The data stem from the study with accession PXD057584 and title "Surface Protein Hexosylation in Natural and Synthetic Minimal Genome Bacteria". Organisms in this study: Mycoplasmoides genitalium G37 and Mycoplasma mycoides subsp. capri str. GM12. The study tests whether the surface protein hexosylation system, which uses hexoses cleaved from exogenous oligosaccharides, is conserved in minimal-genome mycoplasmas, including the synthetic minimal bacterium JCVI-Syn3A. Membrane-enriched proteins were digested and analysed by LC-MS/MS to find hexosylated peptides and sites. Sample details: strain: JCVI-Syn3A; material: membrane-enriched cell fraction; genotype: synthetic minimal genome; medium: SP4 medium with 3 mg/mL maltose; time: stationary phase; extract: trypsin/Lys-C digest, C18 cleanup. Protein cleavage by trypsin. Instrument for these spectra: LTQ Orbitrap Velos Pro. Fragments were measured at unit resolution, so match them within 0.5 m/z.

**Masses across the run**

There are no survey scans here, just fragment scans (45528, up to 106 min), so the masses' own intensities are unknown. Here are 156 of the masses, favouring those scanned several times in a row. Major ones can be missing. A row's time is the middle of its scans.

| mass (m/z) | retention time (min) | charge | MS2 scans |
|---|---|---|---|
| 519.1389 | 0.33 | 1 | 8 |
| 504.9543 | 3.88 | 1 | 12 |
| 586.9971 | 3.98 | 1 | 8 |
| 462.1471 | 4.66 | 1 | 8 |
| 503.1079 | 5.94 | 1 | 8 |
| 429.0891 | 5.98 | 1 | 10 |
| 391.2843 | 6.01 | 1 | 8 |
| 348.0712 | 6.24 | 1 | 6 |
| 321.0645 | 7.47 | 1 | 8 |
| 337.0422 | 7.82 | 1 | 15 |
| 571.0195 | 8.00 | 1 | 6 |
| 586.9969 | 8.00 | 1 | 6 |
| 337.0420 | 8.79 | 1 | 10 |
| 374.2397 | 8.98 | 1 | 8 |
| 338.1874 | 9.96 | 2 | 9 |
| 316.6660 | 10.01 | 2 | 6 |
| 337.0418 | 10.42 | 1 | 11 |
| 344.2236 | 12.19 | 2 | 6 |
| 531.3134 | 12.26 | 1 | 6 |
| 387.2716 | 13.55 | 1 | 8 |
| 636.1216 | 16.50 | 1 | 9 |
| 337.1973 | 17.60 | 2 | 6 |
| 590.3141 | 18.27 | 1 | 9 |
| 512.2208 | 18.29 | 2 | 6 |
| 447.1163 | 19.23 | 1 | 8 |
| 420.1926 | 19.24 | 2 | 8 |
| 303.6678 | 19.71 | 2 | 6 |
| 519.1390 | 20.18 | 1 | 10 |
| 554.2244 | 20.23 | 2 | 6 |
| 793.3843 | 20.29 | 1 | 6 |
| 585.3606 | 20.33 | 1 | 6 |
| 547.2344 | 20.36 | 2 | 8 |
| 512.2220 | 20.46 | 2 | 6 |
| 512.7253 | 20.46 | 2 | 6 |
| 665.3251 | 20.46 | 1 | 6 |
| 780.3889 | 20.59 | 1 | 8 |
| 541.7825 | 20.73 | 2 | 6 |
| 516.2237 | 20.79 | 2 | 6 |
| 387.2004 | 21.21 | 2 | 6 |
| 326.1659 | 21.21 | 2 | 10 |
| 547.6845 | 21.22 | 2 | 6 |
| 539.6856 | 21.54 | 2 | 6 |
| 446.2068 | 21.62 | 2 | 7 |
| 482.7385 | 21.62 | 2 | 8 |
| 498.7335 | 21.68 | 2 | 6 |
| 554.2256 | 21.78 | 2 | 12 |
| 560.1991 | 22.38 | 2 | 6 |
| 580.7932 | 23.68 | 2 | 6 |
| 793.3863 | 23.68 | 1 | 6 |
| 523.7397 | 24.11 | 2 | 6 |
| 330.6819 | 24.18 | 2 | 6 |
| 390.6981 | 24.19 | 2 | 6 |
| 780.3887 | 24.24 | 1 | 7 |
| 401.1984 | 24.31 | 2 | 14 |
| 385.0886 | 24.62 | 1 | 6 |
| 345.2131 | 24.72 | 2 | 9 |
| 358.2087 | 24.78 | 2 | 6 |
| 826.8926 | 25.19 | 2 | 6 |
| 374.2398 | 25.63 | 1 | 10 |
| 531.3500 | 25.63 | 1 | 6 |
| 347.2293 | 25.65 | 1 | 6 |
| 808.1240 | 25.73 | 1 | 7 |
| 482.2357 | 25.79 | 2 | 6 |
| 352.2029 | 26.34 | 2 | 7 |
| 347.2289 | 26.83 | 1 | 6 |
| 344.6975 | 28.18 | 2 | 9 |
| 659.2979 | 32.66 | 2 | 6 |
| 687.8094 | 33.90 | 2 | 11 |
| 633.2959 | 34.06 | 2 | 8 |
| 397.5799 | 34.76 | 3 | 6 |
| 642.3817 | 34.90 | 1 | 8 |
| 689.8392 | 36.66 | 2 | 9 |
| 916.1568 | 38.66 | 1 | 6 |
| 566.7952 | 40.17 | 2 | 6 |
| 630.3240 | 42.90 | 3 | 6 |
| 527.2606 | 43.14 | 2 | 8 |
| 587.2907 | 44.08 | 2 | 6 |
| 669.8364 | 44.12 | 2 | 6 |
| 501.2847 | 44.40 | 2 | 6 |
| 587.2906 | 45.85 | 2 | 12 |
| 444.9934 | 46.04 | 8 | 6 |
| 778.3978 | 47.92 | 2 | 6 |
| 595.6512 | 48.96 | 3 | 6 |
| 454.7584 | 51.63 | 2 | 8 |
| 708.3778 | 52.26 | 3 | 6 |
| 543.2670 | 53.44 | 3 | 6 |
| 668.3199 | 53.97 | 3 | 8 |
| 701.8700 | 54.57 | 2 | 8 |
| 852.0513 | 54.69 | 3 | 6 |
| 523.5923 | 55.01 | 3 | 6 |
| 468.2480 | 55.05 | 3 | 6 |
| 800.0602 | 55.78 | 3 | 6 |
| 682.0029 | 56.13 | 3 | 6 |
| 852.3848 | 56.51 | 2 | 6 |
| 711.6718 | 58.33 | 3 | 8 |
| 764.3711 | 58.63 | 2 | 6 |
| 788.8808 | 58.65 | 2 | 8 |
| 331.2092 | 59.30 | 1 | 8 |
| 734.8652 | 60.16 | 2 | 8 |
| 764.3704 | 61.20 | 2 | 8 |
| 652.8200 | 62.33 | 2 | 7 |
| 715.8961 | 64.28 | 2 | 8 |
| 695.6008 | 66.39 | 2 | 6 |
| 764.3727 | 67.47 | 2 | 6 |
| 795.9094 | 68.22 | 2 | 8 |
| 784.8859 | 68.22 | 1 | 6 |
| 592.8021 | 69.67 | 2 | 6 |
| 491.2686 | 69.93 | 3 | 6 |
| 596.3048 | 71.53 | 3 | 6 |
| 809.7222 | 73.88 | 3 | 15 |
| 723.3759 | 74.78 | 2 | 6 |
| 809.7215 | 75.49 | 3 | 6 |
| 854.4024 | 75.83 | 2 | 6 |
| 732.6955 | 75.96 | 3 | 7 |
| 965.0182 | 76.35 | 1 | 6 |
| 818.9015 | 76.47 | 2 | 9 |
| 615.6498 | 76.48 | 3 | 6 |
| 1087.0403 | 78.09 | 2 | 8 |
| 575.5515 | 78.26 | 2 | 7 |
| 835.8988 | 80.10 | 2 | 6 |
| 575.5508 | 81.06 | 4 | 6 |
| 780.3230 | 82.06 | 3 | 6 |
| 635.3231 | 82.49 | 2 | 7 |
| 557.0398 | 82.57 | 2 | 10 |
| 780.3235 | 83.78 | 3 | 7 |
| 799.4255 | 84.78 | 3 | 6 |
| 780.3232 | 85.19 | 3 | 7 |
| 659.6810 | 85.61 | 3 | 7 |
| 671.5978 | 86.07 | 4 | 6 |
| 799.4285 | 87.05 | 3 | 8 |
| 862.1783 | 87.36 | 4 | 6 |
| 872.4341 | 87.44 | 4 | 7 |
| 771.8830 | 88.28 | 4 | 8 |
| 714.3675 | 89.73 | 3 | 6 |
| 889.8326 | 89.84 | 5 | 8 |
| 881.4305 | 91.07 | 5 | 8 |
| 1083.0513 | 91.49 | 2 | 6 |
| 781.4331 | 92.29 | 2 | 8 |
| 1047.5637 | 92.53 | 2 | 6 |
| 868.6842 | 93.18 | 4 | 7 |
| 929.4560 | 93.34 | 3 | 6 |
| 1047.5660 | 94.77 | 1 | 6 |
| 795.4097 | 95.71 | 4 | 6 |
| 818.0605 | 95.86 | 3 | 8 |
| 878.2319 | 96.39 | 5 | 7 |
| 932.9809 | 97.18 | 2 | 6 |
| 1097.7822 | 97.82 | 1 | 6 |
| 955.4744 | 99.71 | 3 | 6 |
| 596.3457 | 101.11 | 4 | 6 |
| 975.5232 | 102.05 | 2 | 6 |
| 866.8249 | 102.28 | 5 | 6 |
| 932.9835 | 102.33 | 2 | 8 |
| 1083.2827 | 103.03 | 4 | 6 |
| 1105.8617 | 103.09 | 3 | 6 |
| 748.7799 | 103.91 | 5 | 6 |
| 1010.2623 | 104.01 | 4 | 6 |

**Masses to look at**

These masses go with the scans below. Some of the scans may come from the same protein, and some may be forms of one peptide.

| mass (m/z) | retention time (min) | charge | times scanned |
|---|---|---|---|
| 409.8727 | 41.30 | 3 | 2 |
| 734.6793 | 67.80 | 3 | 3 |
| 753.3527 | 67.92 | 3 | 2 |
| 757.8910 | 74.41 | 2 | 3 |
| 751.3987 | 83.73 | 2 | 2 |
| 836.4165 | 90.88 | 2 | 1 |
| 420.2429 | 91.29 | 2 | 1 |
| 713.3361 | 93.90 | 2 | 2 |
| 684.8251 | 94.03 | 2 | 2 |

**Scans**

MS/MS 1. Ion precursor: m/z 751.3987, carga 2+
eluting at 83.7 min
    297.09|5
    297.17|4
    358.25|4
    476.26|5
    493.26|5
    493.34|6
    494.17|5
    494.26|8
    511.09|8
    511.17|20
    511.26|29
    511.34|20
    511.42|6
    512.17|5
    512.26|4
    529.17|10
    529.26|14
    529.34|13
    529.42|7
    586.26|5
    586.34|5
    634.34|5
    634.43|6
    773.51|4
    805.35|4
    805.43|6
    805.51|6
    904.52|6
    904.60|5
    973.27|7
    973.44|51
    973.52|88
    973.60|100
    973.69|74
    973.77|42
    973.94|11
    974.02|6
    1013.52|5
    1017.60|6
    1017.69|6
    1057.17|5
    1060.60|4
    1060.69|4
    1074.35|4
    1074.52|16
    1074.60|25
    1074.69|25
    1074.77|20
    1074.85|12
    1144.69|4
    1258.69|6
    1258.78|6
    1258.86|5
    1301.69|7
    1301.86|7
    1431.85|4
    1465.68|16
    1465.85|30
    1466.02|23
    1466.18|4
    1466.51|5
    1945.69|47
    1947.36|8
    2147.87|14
Ions assigned: b3-H2O 297.09 | y3 358.25 | b5-H2O 511.26 | b5 529.26 | y5 634.43 | y8 973.60 | b9-H2O 1013.52 | y9 1074.69 | b10 1144.69 | b11 1258.78 | y11 1301.86
Sequences that fit:
1. EANLTPLEYLNPK (99%)
From: Methionine--tRNA ligase (metG, A0AAE2EI81, Mycoplasma mycoides)

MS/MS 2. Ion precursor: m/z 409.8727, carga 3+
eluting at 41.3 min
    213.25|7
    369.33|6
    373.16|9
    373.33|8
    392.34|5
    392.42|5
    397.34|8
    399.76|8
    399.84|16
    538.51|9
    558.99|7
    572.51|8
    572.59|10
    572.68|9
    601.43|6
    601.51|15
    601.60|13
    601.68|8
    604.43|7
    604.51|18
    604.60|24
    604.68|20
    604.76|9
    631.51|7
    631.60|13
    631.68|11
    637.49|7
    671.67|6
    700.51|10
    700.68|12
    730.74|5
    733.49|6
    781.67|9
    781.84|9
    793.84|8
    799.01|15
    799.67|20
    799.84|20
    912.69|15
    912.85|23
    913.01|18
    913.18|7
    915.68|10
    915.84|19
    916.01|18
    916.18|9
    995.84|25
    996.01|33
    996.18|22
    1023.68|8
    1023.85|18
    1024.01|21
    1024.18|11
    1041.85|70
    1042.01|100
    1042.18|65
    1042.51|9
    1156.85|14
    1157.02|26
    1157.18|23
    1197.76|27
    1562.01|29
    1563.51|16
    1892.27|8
Ions assigned: b4-H2O 397.34 | y5 601.51 | y6 700.68 | y8 912.85 | y9-H2O 1023.85 | y9 1042.01 | y10 1157.02
Sequences that fit:
1. ADEVIVMHEGK (45%)
From: Energy-coupling factor transporter ATP-binding protein EcfA2 (ecfA2, Q6MSQ2, Mycoplasma mycoides), if the peptide is right

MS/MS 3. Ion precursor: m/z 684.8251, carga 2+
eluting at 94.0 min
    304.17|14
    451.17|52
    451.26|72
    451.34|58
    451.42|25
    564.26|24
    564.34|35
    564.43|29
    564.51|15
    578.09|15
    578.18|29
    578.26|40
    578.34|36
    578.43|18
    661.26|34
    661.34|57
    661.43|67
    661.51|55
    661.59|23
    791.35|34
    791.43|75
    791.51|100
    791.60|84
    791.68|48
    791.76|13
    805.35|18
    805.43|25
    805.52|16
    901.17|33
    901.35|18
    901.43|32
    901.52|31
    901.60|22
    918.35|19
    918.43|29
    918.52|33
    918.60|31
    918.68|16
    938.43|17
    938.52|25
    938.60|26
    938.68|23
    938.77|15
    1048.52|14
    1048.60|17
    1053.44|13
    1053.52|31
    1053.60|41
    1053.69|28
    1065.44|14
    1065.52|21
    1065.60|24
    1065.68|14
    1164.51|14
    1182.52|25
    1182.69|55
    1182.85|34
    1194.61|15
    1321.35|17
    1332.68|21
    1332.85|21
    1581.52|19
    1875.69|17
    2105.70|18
Ions assigned: y2 304.17 | y3 451.26 | y4 564.34 | b5 578.26 | y6 791.51 | b7 805.43 | b8-NH3 901.43 | b8 918.52 | y7 938.60 | b9-NH3 1048.60 | y8 1053.60 | b9 1065.60 | y9-H2O 1164.51 | y9 1182.69 | b10 1194.61
Sequences that fit:
1. GEEDFINLFER (99%)
From: Energy-coupling factor transporter ATP-binding protein EcfA2 (ecfA2, Q6MSQ2, Mycoplasma mycoides)

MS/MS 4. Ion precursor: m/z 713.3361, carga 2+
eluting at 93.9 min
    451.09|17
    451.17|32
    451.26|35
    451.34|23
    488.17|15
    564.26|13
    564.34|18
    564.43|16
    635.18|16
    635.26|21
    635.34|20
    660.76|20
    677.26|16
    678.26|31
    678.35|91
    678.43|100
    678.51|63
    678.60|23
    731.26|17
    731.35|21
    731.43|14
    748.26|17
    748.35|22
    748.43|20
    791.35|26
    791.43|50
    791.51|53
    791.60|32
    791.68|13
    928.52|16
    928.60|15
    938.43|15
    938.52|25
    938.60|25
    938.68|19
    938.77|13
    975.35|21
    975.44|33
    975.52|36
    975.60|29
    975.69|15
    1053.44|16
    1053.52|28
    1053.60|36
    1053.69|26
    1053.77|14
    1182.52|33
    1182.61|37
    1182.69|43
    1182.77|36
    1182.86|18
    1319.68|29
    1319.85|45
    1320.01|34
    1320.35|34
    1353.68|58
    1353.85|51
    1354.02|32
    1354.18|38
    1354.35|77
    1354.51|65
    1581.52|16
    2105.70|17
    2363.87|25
Ions assigned: y3 451.26 | b4 488.17 | y4 564.34 | b5 635.26 | y5 678.43 | b6 748.35 | y6 791.51 | y7 938.52 | b8 975.52 | y8 1053.60 | y9 1182.69
Sequences that fit:
1. [Carbamidomethyl]-GEEDFINLFER (45%)
2. GE[Carbamidomethyl]EDFINLFER (20%)
Positional isomers that this scan does not fully resolve.
From: Energy-coupling factor transporter ATP-binding protein EcfA2 (ecfA2, Q6MSQ2, Mycoplasma mycoides), if the peptide is right

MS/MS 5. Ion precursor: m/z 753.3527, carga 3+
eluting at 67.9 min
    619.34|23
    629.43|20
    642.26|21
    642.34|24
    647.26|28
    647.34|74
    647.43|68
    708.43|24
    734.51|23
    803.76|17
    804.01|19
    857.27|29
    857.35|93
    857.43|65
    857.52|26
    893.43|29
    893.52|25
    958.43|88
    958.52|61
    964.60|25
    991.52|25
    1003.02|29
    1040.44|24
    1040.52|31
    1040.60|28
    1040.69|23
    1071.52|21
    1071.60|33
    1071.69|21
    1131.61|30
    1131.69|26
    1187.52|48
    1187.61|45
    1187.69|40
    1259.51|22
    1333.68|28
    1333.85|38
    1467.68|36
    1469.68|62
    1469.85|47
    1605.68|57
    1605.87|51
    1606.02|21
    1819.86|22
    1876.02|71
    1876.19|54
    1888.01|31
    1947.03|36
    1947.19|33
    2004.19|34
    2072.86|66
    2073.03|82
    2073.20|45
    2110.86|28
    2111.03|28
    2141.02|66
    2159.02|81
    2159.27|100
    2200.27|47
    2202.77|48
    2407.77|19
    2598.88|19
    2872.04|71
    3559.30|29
Ions assigned: b10-H2O++ or b10-NH3++ 642.26 | y8 857.35 | b7 893.43 | y9 958.43 | b8 1040.52 | y10 1071.60 | b9 1187.52 | y18 2073.03
Sequences that fit:
1. [Carbamidomethyl]-KEQGYETFFLTGSDEHGQK (10%)
2. KEQGYE[Carbamidomethyl]TFFLTGSDEHGQK (10%)
3. KE[Carbamidomethyl]QGYETFFLTGSDEHGQK (10%)
Positional isomers that this scan does not fully resolve.
From: Methionine--tRNA ligase (metG, A0AAE2EI81, Mycoplasma mycoides), if the peptide is right

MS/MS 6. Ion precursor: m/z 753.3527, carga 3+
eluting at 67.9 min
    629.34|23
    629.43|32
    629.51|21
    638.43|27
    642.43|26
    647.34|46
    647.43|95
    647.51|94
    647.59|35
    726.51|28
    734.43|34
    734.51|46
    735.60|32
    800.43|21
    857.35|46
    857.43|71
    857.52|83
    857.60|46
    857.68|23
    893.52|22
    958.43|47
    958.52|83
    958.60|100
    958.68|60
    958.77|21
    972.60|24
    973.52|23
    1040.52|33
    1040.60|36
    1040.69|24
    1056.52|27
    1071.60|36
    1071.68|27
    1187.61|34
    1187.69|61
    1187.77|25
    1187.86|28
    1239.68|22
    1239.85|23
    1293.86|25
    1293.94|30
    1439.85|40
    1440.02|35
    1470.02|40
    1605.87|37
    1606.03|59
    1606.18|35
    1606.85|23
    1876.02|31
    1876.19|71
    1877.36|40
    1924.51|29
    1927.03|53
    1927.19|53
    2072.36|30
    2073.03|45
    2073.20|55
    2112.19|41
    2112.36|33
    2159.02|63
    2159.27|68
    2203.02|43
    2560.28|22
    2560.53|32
Ions assigned: y7 800.43 | y8 857.52 | b7 893.52 | y9 958.60 | y17++ 972.60 | b8 1040.60 | b18++ 1056.52 | y10 1071.60 | b9 1187.69 | b16 1927.19 | y18 2073.20 | b18 2112.19
Sequences that fit:
1. [Carbamidomethyl]-KEQGYETFFLTGSDEHGQK (20%)
2. KE[Carbamidomethyl]QGYETFFLTGSDEHGQK (10%)
3. K[Carbamidomethyl]EQGYETFFLTGSDEHGQK (5%)
Positional isomers that this scan does not fully resolve.
From: Methionine--tRNA ligase (metG, A0AAE2EI81, Mycoplasma mycoides), if the peptide is right

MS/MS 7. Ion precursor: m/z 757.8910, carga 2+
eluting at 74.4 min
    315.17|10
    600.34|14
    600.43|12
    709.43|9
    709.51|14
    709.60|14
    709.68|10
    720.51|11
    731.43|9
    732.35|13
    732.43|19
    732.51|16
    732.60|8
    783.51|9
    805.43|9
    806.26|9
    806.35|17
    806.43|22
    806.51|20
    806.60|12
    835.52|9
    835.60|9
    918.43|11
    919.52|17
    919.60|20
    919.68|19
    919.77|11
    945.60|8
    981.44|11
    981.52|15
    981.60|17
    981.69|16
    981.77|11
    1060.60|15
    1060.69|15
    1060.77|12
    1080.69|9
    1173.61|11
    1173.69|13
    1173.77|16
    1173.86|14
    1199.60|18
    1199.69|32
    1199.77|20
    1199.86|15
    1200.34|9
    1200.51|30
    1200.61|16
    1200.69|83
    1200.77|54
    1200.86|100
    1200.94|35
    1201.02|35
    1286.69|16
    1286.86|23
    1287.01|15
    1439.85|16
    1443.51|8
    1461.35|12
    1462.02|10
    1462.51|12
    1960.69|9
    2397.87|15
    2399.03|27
Ions assigned: y6 732.43 | b7 783.51 | y8 945.60 | y9 1060.69 | y10 1173.77 | y11 1286.86
Sequences that fit:
1. DIILDNVSYTYAK (90%)
From: Energy-coupling factor transporter ATP-binding protein EcfA2 (ecfA2, Q6MSQ2, Mycoplasma mycoides)

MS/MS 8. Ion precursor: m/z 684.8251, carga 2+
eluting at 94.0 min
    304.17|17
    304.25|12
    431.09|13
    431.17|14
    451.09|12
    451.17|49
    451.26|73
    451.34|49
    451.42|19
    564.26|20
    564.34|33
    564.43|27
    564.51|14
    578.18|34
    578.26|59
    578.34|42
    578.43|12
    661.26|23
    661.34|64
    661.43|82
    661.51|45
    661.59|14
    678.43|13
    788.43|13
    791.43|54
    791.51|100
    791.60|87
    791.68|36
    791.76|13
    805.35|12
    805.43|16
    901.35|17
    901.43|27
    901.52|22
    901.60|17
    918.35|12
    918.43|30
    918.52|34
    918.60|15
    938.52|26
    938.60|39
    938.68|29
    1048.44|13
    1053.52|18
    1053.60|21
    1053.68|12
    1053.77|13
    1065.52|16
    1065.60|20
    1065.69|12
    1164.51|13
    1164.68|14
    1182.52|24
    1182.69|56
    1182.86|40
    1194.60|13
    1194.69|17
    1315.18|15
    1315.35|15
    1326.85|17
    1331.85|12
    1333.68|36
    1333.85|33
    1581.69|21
Same precursor as scan 3 and at about the same time. The peaks in common include scan 3's b10, y2, y3, y4, y6, y7, y8 and y9.
Ions assigned: y2 304.17 | b4 431.17 | y3 451.26 | y4 564.34 | b5 578.26 | y5 678.43 | b7-NH3 788.43 | y6 791.51 | b7 805.43 | b8-NH3 901.43 | b8 918.52 | y7 938.60 | b9-NH3 1048.44 | y8 1053.60 | b9 1065.60 | y9-H2O 1164.68 | y9 1182.69 | b10 1194.69
Sequences that fit:
1. GEEDFINLFER (99%)
From: Energy-coupling factor transporter ATP-binding protein EcfA2 (ecfA2, Q6MSQ2, Mycoplasma mycoides)

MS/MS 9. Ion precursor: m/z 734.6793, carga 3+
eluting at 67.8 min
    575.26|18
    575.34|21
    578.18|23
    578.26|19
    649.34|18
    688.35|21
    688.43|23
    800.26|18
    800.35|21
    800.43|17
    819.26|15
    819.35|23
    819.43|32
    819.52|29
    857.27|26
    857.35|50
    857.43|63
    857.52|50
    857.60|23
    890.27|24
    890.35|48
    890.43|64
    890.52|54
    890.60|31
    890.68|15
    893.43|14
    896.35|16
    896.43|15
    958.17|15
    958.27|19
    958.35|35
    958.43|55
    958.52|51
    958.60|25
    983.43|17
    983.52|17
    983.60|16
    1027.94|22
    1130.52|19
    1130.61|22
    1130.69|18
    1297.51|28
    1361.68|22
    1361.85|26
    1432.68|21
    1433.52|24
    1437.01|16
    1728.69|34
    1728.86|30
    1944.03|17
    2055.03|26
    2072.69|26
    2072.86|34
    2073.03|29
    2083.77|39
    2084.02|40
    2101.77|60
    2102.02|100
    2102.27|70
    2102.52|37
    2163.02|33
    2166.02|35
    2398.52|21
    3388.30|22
Ions assigned: a5 578.18 | y7 800.35 | b7-NH3 819.43 | y8 857.43 | y9 958.43 | b8 983.52 | b18++ or y18-H2O++ 1027.94 | b9 1130.61 | y17 1944.03 | b18 2055.03 | y18 2072.86
Sequences that fit:
1. KEQGYETFFLTGSDEHGQK isolated at M+1 (85%)
From: Methionine--tRNA ligase (metG, A0AAE2EI81, Mycoplasma mycoides)

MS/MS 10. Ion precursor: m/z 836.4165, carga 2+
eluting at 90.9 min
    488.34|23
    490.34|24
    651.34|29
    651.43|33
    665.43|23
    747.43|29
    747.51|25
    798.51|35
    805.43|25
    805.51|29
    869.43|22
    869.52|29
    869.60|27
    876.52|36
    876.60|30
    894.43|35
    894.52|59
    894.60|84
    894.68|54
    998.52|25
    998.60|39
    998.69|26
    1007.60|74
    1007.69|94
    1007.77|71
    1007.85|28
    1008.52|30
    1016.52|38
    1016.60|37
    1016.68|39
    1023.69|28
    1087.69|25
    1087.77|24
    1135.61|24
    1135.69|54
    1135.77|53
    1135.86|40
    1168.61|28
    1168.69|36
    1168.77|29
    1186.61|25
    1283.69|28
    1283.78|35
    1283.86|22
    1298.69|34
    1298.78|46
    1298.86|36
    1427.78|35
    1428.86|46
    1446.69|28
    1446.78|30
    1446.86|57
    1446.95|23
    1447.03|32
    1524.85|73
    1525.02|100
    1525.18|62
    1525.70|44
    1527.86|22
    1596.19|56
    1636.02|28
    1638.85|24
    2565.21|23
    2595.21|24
Ions assigned: y4 490.34 | b5 665.43 | y6 747.43 | y7-H2O 876.60 | y7 894.60 | y8 1007.69 | y9 1135.69 | b10 1283.78 | y10 1298.78 | y11 1427.78 | y12 1525.02
Sequences that fit:
1. FPEYQLFQETIEK (90%)
From: Energy-coupling factor transporter ATP-binding protein EcfA2 (ecfA2, Q6MSQ2, Mycoplasma mycoides)

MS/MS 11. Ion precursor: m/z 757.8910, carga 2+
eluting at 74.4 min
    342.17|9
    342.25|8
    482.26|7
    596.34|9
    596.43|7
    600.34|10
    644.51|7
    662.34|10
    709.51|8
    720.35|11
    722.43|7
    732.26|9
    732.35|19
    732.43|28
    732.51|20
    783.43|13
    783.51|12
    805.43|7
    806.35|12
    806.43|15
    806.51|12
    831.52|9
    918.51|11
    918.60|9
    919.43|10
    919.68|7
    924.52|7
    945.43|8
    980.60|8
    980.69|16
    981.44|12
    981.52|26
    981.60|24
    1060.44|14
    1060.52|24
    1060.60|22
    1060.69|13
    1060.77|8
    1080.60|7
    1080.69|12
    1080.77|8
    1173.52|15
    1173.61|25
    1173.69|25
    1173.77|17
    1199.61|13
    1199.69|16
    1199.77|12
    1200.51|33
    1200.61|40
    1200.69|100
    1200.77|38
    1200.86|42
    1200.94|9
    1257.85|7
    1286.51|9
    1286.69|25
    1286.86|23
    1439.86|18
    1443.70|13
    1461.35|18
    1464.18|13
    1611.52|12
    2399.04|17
Same precursor as scan 7 and at about the same time. Shared peaks include scan 7's b7, y6, y8, y9, y10 and y11.
Ions assigned: b3 342.17 | y4 482.26 | y6 732.43 | b7 783.43 | y7 831.52 | y8 945.43 | y9 1060.52 | y10 1173.61 | y11 1286.69
Sequences that fit:
1. DIILDNVSYTYAK (90%)
From: Energy-coupling factor transporter ATP-binding protein EcfA2 (ecfA2, Q6MSQ2, Mycoplasma mycoides)

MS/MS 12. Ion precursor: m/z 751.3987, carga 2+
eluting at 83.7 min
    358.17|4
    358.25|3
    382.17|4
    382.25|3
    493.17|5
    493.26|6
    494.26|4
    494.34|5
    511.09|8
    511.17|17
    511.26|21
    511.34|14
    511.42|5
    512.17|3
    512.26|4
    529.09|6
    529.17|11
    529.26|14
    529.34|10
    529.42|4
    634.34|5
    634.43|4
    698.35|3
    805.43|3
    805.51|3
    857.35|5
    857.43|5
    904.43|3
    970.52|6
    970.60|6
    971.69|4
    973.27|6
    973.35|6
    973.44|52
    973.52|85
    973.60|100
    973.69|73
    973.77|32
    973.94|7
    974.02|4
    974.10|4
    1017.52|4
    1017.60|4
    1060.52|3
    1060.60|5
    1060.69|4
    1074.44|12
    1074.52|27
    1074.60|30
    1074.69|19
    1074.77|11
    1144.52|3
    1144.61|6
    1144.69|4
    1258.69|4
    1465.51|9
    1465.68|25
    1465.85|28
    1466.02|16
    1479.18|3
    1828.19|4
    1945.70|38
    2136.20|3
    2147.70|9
Same precursor as scan 1 and at about the same time. Recurring here: that scan's b5, b10, b11, y3, y5, y8 and y9.
Ions assigned: y3 358.17 | y6++ 382.17 | b5-H2O 511.26 | b5 529.26 | y5 634.34 | y8 973.60 | y9 1074.60 | b10 1144.61 | b11 1258.69
Sequences that fit:
1. EANLTPLEYLNPK (99%)
From: Methionine--tRNA ligase (metG, A0AAE2EI81, Mycoplasma mycoides)

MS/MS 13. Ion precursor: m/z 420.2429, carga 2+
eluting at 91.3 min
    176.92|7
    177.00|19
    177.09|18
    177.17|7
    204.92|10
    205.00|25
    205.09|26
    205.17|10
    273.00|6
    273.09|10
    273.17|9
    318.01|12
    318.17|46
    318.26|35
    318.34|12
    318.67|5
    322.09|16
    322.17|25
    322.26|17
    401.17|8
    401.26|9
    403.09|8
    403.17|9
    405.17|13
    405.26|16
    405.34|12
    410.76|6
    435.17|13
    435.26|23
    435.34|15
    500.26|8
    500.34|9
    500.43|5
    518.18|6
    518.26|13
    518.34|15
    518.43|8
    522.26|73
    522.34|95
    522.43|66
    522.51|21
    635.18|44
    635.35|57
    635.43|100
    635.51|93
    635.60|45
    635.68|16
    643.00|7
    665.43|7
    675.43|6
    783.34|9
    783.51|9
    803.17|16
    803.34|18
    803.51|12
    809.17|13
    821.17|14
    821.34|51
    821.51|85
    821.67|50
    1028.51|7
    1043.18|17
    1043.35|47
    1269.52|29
Ions assigned: a2 177.00 | b2 205.09 | b3 318.17 | y5++ 318.67 | y2 322.17 | b4 405.26 | y3 435.26 | b5-H2O 500.34 | b5 518.34 | y4 522.34 | y5 635.43 | b6 665.43
Sequences that fit:
1. GFLSLFR (99%)
From: Phosphonate ABC transporter, permease protein PhnE (phnE, A0AAE2JSZ0, Mycoplasma mycoides)

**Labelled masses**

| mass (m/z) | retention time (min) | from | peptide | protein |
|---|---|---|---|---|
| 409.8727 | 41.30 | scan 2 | ADEVIVMHEGK (only a guess) | ecfA2, if the peptide is right |
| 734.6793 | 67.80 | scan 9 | KEQGYETFFLTGSDEHGQK isolated at M+1 | metG |
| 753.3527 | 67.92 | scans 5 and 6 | [Carbamidomethyl]-KEQGYETFFLTGSDEHGQK (only a guess) | metG, if the peptide is right |
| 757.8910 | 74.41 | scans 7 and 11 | DIILDNVSYTYAK | ecfA2 |
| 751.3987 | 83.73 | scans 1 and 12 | EANLTPLEYLNPK | metG |
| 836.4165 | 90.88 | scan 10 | FPEYQLFQETIEK | ecfA2 |
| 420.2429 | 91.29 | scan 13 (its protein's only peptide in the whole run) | GFLSLFR | phnE (rests on one peptide) |
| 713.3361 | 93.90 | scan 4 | [Carbamidomethyl]-GEEDFINLFER (only a guess) | ecfA2, if the peptide is right |
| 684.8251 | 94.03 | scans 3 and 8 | GEEDFINLFER | ecfA2 |

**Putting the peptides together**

- Scans 1, 9 and 12: 2 peptides of Methionine--tRNA ligase (metG, A0AAE2EI81, Mycoplasma mycoides). These scans cover residues 37-55 and 62-74 of its 509 residues. Scans 5 and 6 may belong here too.
- Scans 3, 7, 8, 10 and 11: 3 peptides of Energy-coupling factor transporter ATP-binding protein EcfA2 (ecfA2, Q6MSQ2, Mycoplasma mycoides). These scans cover residues 20-32, 112-124 and 199-209 of its 303 residues. Scans 2 and 4 may belong here too.